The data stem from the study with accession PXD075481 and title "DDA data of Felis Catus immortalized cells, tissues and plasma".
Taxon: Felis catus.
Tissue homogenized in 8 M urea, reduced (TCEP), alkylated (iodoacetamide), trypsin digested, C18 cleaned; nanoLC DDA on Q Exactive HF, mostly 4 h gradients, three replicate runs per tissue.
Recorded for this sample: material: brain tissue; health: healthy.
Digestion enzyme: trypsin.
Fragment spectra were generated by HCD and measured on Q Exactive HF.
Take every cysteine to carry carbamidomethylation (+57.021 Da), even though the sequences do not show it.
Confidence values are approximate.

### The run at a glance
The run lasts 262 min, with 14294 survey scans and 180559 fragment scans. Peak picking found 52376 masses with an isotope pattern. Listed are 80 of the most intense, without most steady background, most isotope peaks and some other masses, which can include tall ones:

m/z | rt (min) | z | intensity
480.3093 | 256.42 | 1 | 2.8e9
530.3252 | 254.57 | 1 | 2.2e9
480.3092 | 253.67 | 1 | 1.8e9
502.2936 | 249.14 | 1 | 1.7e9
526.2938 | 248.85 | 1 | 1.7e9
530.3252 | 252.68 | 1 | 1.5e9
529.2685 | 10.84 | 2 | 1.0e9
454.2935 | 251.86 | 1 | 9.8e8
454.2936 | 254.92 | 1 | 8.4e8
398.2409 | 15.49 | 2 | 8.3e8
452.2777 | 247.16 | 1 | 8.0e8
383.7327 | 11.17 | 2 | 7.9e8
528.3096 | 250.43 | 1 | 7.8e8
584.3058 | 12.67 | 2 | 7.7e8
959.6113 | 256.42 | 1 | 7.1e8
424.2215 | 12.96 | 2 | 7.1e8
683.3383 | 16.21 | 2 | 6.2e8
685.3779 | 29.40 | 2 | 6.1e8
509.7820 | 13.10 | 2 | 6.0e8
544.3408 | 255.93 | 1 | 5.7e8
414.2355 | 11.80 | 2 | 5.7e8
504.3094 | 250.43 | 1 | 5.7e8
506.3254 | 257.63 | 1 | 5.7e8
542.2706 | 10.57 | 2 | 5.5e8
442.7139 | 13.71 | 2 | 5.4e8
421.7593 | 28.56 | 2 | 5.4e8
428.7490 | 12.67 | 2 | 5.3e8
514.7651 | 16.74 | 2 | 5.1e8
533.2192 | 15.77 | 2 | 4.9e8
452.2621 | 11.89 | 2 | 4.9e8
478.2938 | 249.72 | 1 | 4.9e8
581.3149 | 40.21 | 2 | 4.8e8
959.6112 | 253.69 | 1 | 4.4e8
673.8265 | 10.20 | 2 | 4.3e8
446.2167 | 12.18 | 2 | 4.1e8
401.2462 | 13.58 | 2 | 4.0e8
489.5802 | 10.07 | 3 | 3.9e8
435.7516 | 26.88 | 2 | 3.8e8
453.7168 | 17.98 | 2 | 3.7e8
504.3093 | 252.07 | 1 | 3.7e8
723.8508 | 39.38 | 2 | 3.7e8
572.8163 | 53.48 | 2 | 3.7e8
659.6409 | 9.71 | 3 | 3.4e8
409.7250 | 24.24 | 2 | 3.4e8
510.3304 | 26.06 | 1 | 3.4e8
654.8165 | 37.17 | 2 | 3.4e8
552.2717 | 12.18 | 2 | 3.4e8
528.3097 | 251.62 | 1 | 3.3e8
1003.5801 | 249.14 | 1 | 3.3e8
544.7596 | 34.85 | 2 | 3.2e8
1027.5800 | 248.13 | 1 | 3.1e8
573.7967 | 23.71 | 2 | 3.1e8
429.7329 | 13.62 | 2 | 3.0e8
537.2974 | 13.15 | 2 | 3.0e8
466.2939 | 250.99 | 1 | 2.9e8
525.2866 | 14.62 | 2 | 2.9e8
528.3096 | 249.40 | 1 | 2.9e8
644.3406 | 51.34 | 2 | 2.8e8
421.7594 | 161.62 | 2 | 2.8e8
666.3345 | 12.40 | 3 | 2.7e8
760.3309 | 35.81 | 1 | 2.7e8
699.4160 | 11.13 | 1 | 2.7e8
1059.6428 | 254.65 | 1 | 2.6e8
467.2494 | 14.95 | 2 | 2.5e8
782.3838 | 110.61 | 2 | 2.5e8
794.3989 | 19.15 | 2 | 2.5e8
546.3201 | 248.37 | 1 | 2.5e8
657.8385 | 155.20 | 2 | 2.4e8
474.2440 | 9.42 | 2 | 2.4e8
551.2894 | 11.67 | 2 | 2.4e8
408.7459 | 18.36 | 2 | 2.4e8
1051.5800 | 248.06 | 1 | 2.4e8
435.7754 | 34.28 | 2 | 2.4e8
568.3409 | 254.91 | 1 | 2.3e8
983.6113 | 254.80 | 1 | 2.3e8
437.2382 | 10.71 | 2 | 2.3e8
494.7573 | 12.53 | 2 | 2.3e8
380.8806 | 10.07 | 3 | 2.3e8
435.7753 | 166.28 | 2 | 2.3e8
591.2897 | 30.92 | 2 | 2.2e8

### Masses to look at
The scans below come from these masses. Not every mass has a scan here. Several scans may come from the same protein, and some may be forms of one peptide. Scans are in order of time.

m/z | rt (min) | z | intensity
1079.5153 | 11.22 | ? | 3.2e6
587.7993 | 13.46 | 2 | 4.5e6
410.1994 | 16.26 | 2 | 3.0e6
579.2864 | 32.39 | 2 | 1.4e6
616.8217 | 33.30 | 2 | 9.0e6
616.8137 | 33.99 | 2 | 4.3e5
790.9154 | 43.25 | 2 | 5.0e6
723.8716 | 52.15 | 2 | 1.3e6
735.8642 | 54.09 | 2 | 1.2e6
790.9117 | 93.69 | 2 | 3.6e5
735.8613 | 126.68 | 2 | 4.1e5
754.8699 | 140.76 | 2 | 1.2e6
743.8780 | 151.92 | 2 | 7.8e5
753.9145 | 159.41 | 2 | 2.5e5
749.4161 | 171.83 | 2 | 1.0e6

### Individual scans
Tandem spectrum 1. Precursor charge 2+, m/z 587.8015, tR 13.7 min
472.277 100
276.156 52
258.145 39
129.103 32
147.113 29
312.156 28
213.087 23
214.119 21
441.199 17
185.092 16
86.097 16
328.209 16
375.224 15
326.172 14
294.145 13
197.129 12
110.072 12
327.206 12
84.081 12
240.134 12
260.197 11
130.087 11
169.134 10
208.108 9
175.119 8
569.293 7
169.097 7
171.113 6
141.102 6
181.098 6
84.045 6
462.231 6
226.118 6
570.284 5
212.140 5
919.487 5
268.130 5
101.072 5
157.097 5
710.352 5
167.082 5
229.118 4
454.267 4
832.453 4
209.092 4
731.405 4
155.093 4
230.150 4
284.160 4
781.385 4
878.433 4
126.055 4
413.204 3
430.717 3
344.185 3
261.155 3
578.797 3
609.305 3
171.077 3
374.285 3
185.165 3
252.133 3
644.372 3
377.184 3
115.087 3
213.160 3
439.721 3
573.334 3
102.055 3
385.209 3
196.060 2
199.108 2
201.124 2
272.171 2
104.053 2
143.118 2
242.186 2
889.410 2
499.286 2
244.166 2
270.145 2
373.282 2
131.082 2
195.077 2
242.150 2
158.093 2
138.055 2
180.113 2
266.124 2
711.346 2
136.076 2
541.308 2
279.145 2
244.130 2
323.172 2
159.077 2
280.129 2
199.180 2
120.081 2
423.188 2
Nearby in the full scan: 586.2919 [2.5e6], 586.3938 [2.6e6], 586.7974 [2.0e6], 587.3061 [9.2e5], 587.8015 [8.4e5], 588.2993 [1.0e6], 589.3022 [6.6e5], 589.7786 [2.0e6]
First choice: QPAPATFGGSNK
Reliability: high
Could also be: none
From: Microtubule-associated protein (MAP4, A0ABI8AQJ9)
Explained peaks: immonium Q-NH3 84.045 | immonium K-NH3 84.081 | a1 101.072 | immonium F 120.081 | y1-H2O 129.103 | y1-NH3 130.087 | y1 147.113 | b2-H2O 208.108 | b2-NH3 209.092 | b2 226.118 | y2-NH3 244.130 | y2 261.155 | b3-H2O 279.145 | b3-NH3 280.129 | b4-NH3 377.184 | y9-H2O++ 430.717 | y9++ 439.721 | y5 462.231 | precursor-H2O++ 578.797 | y6 609.305 | y7 710.352 | y8 781.385 | y9 878.433

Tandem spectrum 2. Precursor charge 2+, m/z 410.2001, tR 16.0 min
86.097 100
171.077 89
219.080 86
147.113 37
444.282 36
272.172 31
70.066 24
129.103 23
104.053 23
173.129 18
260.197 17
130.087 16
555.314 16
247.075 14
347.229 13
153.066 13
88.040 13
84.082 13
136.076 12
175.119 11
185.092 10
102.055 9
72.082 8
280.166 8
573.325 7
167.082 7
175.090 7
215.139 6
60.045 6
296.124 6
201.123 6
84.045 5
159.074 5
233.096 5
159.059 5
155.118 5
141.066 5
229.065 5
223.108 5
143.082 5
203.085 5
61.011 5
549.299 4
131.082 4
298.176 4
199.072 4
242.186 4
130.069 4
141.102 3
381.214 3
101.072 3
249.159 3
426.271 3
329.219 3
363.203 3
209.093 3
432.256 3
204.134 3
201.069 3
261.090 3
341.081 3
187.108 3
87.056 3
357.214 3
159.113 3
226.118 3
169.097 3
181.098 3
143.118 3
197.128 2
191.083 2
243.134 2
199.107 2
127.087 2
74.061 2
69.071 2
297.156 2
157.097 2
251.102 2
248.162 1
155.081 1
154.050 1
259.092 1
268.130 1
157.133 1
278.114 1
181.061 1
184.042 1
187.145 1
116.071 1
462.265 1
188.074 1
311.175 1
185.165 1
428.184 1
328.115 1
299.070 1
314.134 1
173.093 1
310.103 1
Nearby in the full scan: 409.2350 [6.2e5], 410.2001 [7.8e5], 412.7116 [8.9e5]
First choice: DMEPSIK
Reliability: very high
Could also be: none
From: Microtubule-associated protein (MAP4, A0ABI8AQJ9)
Explained peaks: immonium S 60.045 | immonium P 70.066 | immonium E-H2O 84.045 | immonium K-NH3 84.082 | immonium L/I 86.097 | a1 88.040 | immonium E 102.055 | immonium M 104.053 | y1-H2O 129.103 | y1-NH3 130.087 | y1 147.113 | internal PS-CO 157.097 | internal PS-H2O 167.082 | internal SI-CO 173.129 | internal PS 185.092 | internal SI 201.123 | a2 219.080 | b2-H2O 229.065 | internal ME-CO 233.096 | y2-H2O 242.186 | b2 247.075 | y2 260.197 | internal ME 261.090 | internal PSI-H2O 280.166 | internal EPS-H2O 296.124 | internal PSI 298.176 | internal EPS 314.134 | y3-H2O 329.219 | y3 347.229 | y4-H2O 426.271 | y4 444.282 | y5-H2O 555.314 | y5 573.325

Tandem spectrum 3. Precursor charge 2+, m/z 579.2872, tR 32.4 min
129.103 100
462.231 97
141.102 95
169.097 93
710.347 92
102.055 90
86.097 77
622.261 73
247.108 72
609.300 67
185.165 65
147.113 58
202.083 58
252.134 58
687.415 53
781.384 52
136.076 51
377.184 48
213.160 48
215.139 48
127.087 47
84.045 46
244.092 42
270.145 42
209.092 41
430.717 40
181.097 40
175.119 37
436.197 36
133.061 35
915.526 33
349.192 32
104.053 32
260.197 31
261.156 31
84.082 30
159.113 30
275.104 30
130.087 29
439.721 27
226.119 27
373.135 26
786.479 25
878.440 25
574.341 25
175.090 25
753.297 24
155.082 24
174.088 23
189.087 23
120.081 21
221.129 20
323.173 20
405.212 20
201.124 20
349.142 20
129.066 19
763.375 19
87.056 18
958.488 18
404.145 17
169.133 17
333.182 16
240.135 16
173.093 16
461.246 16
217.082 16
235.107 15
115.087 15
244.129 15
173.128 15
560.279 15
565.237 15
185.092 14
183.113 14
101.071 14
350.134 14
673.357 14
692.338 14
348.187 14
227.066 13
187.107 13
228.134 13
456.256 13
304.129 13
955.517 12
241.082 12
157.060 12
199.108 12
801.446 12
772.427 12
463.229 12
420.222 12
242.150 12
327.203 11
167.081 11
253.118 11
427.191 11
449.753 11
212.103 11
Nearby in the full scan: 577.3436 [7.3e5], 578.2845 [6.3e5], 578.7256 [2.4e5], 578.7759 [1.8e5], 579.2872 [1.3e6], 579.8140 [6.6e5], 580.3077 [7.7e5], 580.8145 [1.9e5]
Compared with scan 1, this peptide measures about 17.03 Da lighter. The peaks in common include scan 1's y1, y2, y5, y6, y7, y8, y9 and y9++. Moved by the same mass: scan 1's b2 to 209.092.
First choice: [-17.0265]-QPAPATFGGSNK
Reliability: very high
Could also be: none
From: Microtubule-associated protein (MAP4, A0ABI8AQJ9)
Explained peaks: a1 84.045 | immonium K-NH3 84.082 | immonium N 87.056 | immonium Q 101.071 | immonium F 120.081 | y1-H2O 129.103 | y1-NH3 130.087 | y1 147.113 | a2 181.097 | internal GGS 202.083 | b2 209.092 | internal APA 240.135 | y2-NH3 244.129 | a3 252.134 | y2 261.156 | internal PAT 270.145 | y3 348.187 | b4 377.184 | y4 405.212 | y9-H2O++ 430.717 | y9++ 439.721 | y5 462.231 | y6 609.300 | y7-H2O 692.338 | y7 710.347 | y8-H2O 763.375 | y8 781.384 | y9 878.440
Probable second peptide in the scan: DQEVLLQTGR [z=2] - y1 175.119 | b2 244.092 | b3 373.135 | y4 461.246 | y6 687.415 | y7 786.479 | y8 915.526

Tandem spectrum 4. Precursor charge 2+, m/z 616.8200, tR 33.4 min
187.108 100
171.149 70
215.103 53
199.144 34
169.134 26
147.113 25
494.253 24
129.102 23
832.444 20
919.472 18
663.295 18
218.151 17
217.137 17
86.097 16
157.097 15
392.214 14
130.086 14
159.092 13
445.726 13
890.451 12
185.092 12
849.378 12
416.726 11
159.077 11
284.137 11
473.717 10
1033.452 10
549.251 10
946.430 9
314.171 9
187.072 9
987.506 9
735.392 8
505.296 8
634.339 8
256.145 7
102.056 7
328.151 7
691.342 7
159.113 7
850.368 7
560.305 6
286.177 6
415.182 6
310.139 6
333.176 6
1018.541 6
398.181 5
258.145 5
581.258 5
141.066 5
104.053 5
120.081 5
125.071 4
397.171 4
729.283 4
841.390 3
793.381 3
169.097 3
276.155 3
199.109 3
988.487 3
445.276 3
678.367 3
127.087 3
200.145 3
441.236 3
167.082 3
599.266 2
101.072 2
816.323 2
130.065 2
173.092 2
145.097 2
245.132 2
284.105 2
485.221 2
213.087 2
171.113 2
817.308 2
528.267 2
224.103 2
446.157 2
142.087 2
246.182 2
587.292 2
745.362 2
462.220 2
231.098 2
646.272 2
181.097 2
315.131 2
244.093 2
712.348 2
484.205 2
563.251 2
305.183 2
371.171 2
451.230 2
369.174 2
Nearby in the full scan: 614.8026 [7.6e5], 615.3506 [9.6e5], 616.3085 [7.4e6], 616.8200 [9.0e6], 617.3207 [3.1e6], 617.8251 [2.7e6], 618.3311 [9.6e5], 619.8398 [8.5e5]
First choice: DVVSPTEISSAK
Reliability: very high
Could also be: none
From: Microtubule-associated protein (MAP4, A0ABI8AQJ9)
Explained peaks: immonium L/I 86.097 | immonium E 102.056 | y1-H2O 129.102 | y1-NH3 130.086 | y1 147.113 | a2 187.108 | b2 215.103 | y2 218.151 | a3 286.177 | y3 305.183 | internal PTE-H2O 310.139 | b3 314.171 | internal PTE 328.151 | y4 392.214 | internal SPTE 415.182 | y8++ 416.726 | internal PTEI 441.236 | y9-H2O++ 451.230 | y5 505.296 | internal PTEIS 528.267 | y6 634.339 | y7 735.392 | y8 832.444 | y9 919.472 | y10 1018.541

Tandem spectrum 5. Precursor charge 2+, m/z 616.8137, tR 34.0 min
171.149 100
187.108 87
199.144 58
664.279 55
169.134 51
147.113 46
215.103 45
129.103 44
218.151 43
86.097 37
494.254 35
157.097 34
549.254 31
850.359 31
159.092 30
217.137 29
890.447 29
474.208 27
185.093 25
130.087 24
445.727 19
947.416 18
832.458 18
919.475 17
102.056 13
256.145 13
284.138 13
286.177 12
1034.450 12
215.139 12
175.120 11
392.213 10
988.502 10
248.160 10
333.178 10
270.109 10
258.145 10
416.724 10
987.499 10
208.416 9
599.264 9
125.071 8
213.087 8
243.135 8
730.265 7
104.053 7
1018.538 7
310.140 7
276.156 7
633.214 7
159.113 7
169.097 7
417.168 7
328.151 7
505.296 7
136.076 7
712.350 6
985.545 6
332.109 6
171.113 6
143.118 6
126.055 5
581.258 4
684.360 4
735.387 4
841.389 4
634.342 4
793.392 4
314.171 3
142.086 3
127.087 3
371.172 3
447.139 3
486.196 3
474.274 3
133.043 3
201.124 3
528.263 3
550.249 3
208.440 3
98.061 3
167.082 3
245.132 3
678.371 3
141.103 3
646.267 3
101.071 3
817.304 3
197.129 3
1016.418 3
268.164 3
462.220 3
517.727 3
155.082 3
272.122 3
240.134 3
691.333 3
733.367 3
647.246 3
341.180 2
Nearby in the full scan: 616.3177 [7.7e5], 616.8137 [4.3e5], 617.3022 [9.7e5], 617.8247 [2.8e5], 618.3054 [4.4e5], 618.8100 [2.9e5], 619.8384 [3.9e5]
The same precursor as scan 4. The peaks in common include that scan's y2, y4, y5, y6, y7, y8++, y9 and y10.
First choice: DVVSPTEISSAK
Reliability: high
Could also be: none
From: Microtubule-associated protein (MAP4, A0ABI8AQJ9)
Explained peaks: immonium L/I 86.097 | immonium E 102.056 | y1-H2O 129.103 | y1-NH3 130.087 | y1 147.113 | a2 187.108 | y2-NH3 201.124 | b2 215.103 | y2 218.151 | a3 286.177 | internal PTE-H2O 310.140 | b3 314.171 | internal PTE 328.151 | y4 392.213 | y8++ 416.724 | y5 505.296 | internal PTEIS 528.263 | y6 634.342 | y7 735.387 | y9 919.475 | y10 1018.538

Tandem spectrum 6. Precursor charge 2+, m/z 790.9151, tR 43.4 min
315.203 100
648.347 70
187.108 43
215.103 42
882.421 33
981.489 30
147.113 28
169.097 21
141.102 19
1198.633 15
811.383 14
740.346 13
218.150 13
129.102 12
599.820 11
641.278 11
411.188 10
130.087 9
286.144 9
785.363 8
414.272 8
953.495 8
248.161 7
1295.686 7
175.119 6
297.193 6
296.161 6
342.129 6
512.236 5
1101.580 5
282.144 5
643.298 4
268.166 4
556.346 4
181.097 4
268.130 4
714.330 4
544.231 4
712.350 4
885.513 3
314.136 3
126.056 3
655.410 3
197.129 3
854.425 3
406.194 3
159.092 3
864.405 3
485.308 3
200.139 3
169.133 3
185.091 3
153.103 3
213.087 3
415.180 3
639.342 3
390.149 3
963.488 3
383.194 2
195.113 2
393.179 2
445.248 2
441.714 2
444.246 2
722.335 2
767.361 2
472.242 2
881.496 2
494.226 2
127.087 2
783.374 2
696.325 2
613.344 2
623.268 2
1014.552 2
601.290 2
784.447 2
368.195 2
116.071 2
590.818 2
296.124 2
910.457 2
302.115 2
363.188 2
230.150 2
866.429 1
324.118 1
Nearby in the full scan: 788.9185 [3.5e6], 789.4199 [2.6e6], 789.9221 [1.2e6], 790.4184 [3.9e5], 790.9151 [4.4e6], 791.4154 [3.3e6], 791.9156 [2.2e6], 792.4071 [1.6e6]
First choice: DVAPPSETEVAAVPAK
Reliability: very high
Could also be: none
From: Microtubule-associated protein (MAP4, A0ABI8AQJ9)
Explained peaks: y1-H2O 129.102 | y1-NH3 130.087 | internal AP-CO 141.102 | y1 147.113 | internal AP 169.097 | internal VP-CO 169.133 | internal PS 185.091 | a2 187.108 | internal PP 195.113 | internal VP 197.129 | y2-H2O 200.139 | b2 215.103 | y2 218.150 | b3-H2O 268.130 | internal VAP 268.166 | internal PPS 282.144 | internal PSE-H2O 296.124 | y3-H2O 297.193 | internal PSE 314.136 | y3 315.203 | b4 383.194 | internal PPSE 411.188 | y4 414.272 | internal PSET 415.180 | y5 485.308 | internal PPSET 512.236 | y6 556.346 | y12-H2O++ 590.818 | y12++ 599.820 | y13-H2O++ 639.342 | internal PPSETE 641.278 | internal PSETEV 643.298 | y13++ 648.347 | y7 655.410 | b7 696.325 | y9 885.513 | y10 1014.552 | y11 1101.580 | y12 1198.633 | y13 1295.686

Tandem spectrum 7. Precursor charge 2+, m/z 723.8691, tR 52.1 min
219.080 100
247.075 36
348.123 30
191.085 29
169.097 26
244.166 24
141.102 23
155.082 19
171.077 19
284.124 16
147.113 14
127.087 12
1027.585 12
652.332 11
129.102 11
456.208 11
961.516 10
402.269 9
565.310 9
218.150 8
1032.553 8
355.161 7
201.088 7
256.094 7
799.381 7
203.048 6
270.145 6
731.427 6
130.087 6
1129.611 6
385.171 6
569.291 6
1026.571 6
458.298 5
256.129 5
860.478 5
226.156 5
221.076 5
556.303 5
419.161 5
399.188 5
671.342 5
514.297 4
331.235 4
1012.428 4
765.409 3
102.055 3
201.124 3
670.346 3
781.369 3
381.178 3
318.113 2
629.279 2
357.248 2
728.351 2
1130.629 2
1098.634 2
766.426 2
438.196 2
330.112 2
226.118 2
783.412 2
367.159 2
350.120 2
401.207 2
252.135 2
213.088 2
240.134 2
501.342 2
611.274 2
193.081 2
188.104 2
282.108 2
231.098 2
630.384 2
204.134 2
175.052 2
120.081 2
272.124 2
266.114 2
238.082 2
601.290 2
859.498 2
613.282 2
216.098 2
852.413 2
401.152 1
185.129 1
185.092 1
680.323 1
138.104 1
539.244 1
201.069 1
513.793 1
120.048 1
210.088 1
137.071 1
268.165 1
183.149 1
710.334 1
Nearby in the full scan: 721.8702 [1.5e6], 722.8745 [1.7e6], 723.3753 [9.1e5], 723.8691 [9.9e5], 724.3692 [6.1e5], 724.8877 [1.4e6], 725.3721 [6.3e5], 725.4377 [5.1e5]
First choice: DMAPATETEVALAK
Reliability: very high
Could also be: none
From: Microtubule-associated protein (MAP4, A0ABI8AQJ9)
Explained peaks: immonium E 102.055 | y1-H2O 129.102 | y1-NH3 130.087 | y1 147.113 | y2-NH3 201.124 | y2 218.150 | a2 219.080 | internal APA 240.134 | b2 247.075 | internal PAT-H2O 252.135 | internal PAT 270.145 | b3 318.113 | y3 331.235 | internal PATE 399.188 | internal TEVA 401.207 | y4 402.269 | y5 501.342 | y11-H2O++ 556.303 | y11++ 565.310 | internal PATETE 629.279 | y6 630.384 | y7 731.427 | y8 860.478 | y9 961.516 | y10 1032.553 | y11 1129.611
Probable second peptide in the scan: M[+15.9949]AEAPASEAITLPK [z=2] - y2 244.166 | b3 348.123 | y3 357.248 | b4 419.161 | y4 458.298

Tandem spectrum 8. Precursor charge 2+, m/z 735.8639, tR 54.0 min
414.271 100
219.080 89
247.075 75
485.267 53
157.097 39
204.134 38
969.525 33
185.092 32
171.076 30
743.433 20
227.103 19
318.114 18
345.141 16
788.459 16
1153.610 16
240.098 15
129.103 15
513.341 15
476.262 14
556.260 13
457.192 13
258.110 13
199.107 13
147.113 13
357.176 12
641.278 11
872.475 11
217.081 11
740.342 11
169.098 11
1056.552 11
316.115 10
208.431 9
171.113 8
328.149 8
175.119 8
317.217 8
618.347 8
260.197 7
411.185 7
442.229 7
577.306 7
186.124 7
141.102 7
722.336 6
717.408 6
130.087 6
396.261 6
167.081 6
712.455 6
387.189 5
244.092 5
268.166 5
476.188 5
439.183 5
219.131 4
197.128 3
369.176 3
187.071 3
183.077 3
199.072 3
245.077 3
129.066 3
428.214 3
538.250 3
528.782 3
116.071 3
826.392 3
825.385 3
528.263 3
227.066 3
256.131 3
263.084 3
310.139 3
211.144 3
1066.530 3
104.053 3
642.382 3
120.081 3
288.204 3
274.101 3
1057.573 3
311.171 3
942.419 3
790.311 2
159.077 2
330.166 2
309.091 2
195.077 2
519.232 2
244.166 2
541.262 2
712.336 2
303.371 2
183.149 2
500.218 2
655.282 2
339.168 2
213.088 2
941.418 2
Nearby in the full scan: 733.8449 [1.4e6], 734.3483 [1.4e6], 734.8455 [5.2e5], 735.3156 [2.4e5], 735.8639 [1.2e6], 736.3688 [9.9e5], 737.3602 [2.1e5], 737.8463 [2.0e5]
First choice: DMAPSPETEVPLGK
Reliability: very high
Could also be: none
From: Microtubule-associated protein (MAP4, A0ABI8AQJ9)
Explained peaks: immonium M 104.053 | y1-H2O 129.103 | y1-NH3 130.087 | internal AP-CO 141.102 | y1 147.113 | internal PS-CO 157.097 | internal PS-H2O 167.081 | internal AP 169.098 | internal LG 171.113 | internal PL-CO 183.149 | internal PS 185.092 | y2-H2O 186.124 | internal VP 197.128 | internal PE-CO 199.107 | y2 204.134 | internal PL 211.144 | a2 219.080 | internal PE 227.103 | b2 247.075 | internal APS 256.131 | internal PLG 268.166 | internal PET-H2O 310.139 | y3 317.217 | b3 318.114 | internal PET 328.149 | internal TEV 330.166 | y4-H2O 396.261 | internal PSPE 411.185 | y4 414.271 | internal PETE 457.192 | y9-H2O++ 476.262 | y9++ 485.267 | y5 513.341 | y10++ 528.782 | internal PETEV 556.260 | y11++ 577.306 | internal PSPETE 641.278 | y6 642.382 | y7 743.433 | y8 872.475 | y9 969.525 | y10 1056.552 | y11 1153.610

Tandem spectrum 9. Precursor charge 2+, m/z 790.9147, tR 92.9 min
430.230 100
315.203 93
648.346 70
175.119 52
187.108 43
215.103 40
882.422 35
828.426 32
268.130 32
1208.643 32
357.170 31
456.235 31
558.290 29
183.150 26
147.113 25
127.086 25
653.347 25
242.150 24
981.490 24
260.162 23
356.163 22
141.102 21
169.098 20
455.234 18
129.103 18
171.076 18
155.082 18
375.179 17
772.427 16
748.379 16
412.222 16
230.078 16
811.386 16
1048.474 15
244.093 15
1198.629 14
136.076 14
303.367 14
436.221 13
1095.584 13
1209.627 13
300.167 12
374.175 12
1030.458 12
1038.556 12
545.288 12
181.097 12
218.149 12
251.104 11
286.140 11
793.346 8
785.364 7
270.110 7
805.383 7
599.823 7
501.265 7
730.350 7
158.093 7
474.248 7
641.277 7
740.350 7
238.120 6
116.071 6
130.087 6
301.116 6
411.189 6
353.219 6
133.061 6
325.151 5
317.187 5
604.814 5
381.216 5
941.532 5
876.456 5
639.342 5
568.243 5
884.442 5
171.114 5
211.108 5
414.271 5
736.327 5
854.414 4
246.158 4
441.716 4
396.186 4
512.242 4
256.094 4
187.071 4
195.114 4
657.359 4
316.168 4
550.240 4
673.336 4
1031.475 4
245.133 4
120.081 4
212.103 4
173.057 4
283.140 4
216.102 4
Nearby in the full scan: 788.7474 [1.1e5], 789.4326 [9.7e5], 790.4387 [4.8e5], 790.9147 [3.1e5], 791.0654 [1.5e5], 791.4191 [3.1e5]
The same precursor as scan 6, but 49 min later. Recurring here: scan 6's b2, y1, y2, y3, y4, y12, y12++ and y13++.
First choice: DVAPPSETEVAAVPAK
Reliability: high
Could also be: none
From: Microtubule-associated protein (MAP4, A0ABI8AQJ9)
Explained peaks: y1-H2O 129.103 | y1-NH3 130.087 | y1 147.113 | a2 187.108 | b2 215.103 | y2 218.149 | internal VAA 242.150 | b3-H2O 268.130 | b3 286.140 | y3 315.203 | internal PPSE 411.189 | y4 414.271 | y12++ 599.823 | y13-H2O++ 639.342 | internal PPSETE 641.277 | y13++ 648.346 | y12 1198.629

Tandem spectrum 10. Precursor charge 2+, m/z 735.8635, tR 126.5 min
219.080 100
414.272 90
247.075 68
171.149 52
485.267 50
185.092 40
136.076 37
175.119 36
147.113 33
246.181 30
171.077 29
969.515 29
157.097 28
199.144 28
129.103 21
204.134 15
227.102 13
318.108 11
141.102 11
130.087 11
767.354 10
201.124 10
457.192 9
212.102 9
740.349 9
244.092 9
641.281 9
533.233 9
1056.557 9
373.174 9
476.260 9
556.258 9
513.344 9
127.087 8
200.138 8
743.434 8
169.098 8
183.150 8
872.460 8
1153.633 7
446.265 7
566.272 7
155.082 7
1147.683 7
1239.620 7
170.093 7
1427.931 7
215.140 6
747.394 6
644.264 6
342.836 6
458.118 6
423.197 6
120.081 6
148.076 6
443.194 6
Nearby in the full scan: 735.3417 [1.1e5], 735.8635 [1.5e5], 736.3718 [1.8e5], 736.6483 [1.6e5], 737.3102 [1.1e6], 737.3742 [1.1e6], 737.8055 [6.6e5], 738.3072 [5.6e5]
The same precursor as scan 8, but 72 min later. Recurring here: that scan's y1, y2, y4, y5, y7, y9, y9++ and y10.
First choice: DMAPSPETEVPLGK
Reliability: very high
Could also be: none
From: Microtubule-associated protein (MAP4, A0ABI8AQJ9)
Explained peaks: y1-H2O 129.103 | y1-NH3 130.087 | internal AP-CO 141.102 | y1 147.113 | internal PS-CO 157.097 | internal AP 169.098 | internal PS 185.092 | y2 204.134 | a2 219.080 | internal PE 227.102 | b2 247.075 | b3 318.108 | y4 414.272 | internal PETE 457.192 | y9-H2O++ 476.260 | y9++ 485.267 | y5 513.344 | internal PETEV 556.258 | internal PSPETE 641.281 | y7 743.434 | y9 969.515 | y10 1056.557

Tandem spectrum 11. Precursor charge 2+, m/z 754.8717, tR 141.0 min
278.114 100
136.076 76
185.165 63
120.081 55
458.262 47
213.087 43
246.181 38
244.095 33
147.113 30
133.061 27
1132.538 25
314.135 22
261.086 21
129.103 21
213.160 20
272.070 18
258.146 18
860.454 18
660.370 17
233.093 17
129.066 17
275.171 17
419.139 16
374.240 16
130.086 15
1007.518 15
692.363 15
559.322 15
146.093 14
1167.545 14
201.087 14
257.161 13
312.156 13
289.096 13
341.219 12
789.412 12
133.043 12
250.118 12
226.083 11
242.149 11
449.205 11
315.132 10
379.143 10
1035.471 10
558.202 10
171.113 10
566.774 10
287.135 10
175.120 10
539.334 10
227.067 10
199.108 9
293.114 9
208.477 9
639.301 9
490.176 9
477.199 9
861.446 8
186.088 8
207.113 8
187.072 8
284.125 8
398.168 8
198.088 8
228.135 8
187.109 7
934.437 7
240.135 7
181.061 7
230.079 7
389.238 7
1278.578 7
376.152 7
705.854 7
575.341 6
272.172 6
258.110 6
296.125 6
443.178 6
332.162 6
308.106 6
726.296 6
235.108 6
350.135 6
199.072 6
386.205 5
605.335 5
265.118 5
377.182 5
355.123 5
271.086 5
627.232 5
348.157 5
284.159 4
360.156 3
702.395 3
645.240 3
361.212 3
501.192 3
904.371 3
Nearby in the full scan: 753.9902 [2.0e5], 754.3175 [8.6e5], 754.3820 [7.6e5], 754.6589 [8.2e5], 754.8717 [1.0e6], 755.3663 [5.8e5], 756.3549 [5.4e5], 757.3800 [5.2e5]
First choice: YNVPTDEDSVLEK
Reliability: high
Could also be: none
From: Microtubule-associated protein (MAP4, A0ABI8AQJ9)
Explained peaks: y1-H2O 129.103 | y1-NH3 130.086 | immonium Y 136.076 | y1 147.113 | a2 250.118 | y2-H2O 258.146 | b2-NH3 261.086 | b2 278.114 | internal PTD-H2O 296.125 | internal PTD 314.135 | b3-NH3 360.156 | b3 377.182 | y3 389.238 | internal PTDE 443.178 | internal PTDED 558.202 | y10++ 566.774 | y5 575.341 | internal PTDEDS 645.240 | y8 934.437 | y10 1132.538
Probable second peptide in the scan: DQAGEYECSAENDVSFPDVK [z=3] - b2 244.095 | y2 246.181 | b3 315.132 | y4 458.262 | b5 501.192 | y6 692.363

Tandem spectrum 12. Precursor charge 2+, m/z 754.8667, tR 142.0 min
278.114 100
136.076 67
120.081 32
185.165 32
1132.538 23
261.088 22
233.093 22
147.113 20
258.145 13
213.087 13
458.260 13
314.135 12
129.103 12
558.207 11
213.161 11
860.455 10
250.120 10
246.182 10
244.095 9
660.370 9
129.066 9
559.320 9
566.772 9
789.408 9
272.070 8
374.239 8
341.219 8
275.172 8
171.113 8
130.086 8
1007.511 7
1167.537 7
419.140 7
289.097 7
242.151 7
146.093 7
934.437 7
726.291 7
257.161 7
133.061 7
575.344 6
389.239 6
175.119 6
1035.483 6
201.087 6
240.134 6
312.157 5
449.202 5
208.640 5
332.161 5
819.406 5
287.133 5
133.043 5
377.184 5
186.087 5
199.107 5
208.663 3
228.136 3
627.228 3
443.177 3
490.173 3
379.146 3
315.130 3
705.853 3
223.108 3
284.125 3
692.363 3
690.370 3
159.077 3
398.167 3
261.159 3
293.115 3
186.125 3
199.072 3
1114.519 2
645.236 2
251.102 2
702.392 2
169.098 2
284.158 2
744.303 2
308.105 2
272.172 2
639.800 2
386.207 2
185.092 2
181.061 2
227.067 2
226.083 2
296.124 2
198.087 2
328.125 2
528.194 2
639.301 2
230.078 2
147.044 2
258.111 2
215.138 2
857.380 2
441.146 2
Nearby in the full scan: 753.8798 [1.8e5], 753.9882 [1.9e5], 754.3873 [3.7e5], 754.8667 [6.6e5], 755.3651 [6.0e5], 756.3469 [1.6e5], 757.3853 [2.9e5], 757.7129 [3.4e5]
Same precursor as scan 11. Recurring here: scan 11's b2, b3, y1, y3, y5, y8, y10 and y10++.
First choice: YNVPTDEDSVLEK
Reliability: very high
Could also be: none
From: Microtubule-associated protein (MAP4, A0ABI8AQJ9)
Explained peaks: y1-H2O 129.103 | y1-NH3 130.086 | immonium Y 136.076 | y1 147.113 | a2 250.120 | y2-H2O 258.145 | b2-NH3 261.088 | b2 278.114 | internal PTD-H2O 296.124 | internal PTD 314.135 | b3 377.184 | y3 389.239 | internal PTDE 443.177 | internal PTDED 558.207 | y10++ 566.772 | y5 575.344 | internal PTDEDS 645.236 | y6 690.370 | y7 819.406 | y8 934.437 | y9 1035.483 | y10-H2O 1114.519 | y10 1132.538

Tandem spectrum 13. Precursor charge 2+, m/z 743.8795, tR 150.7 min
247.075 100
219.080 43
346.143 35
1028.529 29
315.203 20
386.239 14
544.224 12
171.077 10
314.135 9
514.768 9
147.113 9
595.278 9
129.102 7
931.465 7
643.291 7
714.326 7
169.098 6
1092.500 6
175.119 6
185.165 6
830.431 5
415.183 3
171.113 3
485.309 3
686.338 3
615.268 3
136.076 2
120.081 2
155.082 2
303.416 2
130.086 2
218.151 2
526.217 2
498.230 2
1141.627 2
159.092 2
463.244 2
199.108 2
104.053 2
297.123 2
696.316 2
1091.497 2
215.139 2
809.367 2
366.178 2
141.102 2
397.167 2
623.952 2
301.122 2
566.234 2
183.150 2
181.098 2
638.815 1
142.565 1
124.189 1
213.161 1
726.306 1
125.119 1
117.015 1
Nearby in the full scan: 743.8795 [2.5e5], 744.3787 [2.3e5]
First choice: DMVLPTDTEVAPAK
Reliability: very high
Could also be: none
From: Microtubule-associated protein (MAP4, A0ABI8AQJ9)
Explained peaks: immonium M 104.053 | y1-H2O 129.102 | y1-NH3 130.086 | internal AP-CO 141.102 | y1 147.113 | internal AP 169.098 | internal VA 171.113 | internal PT-H2O 181.098 | internal VL-CO 185.165 | internal PT 199.108 | internal VL 213.161 | y2 218.151 | a2 219.080 | b2 247.075 | internal PTD 314.135 | y3 315.203 | b3 346.143 | y4 386.239 | internal PTDT 415.183 | y5 485.309 | y10++ 514.768 | internal PTDTE 544.224 | internal PTDTEV 643.291 | y8 830.431 | y10 1028.529

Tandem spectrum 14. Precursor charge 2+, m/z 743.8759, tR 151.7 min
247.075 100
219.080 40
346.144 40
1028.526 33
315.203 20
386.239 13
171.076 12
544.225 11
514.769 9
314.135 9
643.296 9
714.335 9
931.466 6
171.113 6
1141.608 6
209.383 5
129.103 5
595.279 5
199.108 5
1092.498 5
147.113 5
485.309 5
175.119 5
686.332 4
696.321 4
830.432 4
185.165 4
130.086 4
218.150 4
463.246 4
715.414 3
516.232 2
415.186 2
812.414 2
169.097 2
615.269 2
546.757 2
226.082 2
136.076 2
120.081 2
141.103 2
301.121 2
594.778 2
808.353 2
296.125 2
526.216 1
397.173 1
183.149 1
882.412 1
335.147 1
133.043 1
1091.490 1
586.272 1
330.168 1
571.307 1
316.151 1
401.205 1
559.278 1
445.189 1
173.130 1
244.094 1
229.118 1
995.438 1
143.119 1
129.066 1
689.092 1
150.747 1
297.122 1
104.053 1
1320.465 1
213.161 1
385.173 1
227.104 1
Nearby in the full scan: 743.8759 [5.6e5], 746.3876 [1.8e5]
Same precursor as scan 13. Recurring here: that scan's y1, y2, y3, y4, y5, y8, y10 and y10++.
First choice: DMVLPTDTEVAPAK
Reliability: very high
Could also be: none
From: Microtubule-associated protein (MAP4, A0ABI8AQJ9)
Explained peaks: immonium M 104.053 | y1-H2O 129.103 | y1-NH3 130.086 | internal AP-CO 141.103 | internal VA-CO 143.119 | y1 147.113 | internal AP 169.097 | internal VA 171.113 | internal VL-CO 185.165 | internal PT 199.108 | internal VL 213.161 | y2 218.150 | a2 219.080 | internal EV 229.118 | b2 247.075 | internal PTD-H2O 296.125 | internal PTD 314.135 | y3 315.203 | internal TEV 330.168 | b3 346.144 | y4 386.239 | internal TEVA 401.205 | internal PTDT 415.186 | y5 485.309 | y10++ 514.769 | internal PTDTE 544.225 | y11++ 571.307 | internal PTDTEV 643.296 | y8-H2O 812.414 | y8 830.432 | y9 931.466 | y10 1028.526 | y11 1141.608

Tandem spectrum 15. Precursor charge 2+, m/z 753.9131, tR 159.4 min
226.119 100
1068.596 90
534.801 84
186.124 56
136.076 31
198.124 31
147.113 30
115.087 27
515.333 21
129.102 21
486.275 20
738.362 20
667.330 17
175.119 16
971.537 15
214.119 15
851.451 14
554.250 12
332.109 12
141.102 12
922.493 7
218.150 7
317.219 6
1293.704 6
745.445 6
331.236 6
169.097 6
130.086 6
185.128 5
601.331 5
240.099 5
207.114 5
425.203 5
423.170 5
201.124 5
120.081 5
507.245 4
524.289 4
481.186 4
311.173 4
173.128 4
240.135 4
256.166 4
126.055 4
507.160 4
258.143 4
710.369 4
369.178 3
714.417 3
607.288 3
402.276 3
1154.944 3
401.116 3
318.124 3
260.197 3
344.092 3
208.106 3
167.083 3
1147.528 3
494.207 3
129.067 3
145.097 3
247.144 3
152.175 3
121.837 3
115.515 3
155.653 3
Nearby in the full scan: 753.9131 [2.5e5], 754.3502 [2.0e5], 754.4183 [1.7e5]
First choice: NVPQPPETEIALAK
Reliability: very high
Could also be: none
From: Microtubule-associated protein (MAP4, A0ABI8AQJ9)
Explained peaks: y1-H2O 129.102 | y1-NH3 130.086 | y1 147.113 | internal IA 185.128 | a2 186.124 | internal PQ-CO 198.124 | y2-NH3 201.124 | b2 214.119 | y2 218.150 | internal PQ 226.119 | internal ALA 256.166 | b3 311.173 | y3 331.236 | y4 402.276 | internal PPET 425.203 | y9++ 486.275 | y10++ 534.801 | internal PPETE 554.250 | internal PPETEI 667.330 | y7 745.445 | y9 971.537 | y10 1068.596 | y12 1293.704

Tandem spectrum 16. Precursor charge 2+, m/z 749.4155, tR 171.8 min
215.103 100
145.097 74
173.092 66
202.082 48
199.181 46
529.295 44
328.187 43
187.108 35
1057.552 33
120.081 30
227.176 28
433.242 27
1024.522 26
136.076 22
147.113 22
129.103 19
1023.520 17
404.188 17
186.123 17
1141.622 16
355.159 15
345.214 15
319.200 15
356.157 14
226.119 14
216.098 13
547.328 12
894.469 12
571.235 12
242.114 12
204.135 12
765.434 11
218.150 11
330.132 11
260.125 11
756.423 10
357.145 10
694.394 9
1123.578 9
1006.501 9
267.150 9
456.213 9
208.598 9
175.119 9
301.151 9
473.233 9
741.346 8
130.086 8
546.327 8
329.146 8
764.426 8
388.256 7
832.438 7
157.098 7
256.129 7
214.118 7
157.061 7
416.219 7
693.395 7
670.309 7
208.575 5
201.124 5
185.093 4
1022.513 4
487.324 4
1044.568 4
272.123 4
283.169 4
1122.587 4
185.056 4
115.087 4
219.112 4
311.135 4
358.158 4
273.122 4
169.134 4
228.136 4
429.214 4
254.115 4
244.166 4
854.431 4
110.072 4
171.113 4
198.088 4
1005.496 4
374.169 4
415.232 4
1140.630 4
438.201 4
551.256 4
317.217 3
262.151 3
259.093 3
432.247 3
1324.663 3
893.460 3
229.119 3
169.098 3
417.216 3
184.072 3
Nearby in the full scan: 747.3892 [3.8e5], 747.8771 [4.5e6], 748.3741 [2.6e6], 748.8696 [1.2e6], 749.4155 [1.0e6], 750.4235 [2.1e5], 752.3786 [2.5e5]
First choice: DVLLPQETDVALGK
Reliability: very high
Could also be: none
From: Microtubule-associated protein (MAP4, A0ABI8AQJ9)
Explained peaks: y1-H2O 129.103 | y1-NH3 130.086 | y1 147.113 | y2-H2O 186.123 | a2 187.108 | y2 204.135 | b2 215.103 | y3 317.217 | b3 328.187 | internal PQE 355.159 | y4 388.256 | internal PQET 456.213 | y5 487.324 | internal PQETD 571.235 | internal PQETDV 670.309 | y8 832.438 | y10 1057.552
Probable second peptide in the scan: TASNVEEAFINTAK [z=2] - b2 173.092 | y2 218.150 | b3 260.125 | y3 319.200 | b4 374.169 | y4 433.242 | b5 473.233 | y5 546.327 | y6 693.395 | y7 764.426 | y9 1022.513

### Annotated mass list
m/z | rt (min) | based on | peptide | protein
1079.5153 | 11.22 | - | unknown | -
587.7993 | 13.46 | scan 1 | QPAPATFGGSNK | MAP4
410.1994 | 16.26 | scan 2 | DMEPSIK | MAP4
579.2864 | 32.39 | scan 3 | [-17.0265]-QPAPATFGGSNK | MAP4
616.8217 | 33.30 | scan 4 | DVVSPTEISSAK | MAP4
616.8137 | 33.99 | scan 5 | DVVSPTEISSAK | MAP4
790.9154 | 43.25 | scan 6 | DVAPPSETEVAAVPAK | MAP4
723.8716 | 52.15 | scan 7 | DMAPATETEVALAK | MAP4
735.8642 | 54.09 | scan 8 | DMAPSPETEVPLGK | MAP4
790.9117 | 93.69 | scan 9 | DVAPPSETEVAAVPAK | MAP4
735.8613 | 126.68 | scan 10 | DMAPSPETEVPLGK | MAP4
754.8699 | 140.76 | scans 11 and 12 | YNVPTDEDSVLEK | MAP4
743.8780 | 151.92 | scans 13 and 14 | DMVLPTDTEVAPAK | MAP4
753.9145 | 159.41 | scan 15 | NVPQPPETEIALAK | MAP4
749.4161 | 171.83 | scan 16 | DVLLPQETDVALGK | MAP4

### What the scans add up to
- Scans 1, 2, 3, 4, 5, 6, 7, 8, 9, 10, 11, 12, 13, 14, 15 and 16: 10 peptides of Microtubule-associated protein (MAP4, A0ABI8AQJ9). These scans cover residues 266-286, 336-349, 400-411, 468-495, 524-537, 558-573, 618-630 and 1834-1845 of its 2258 residues.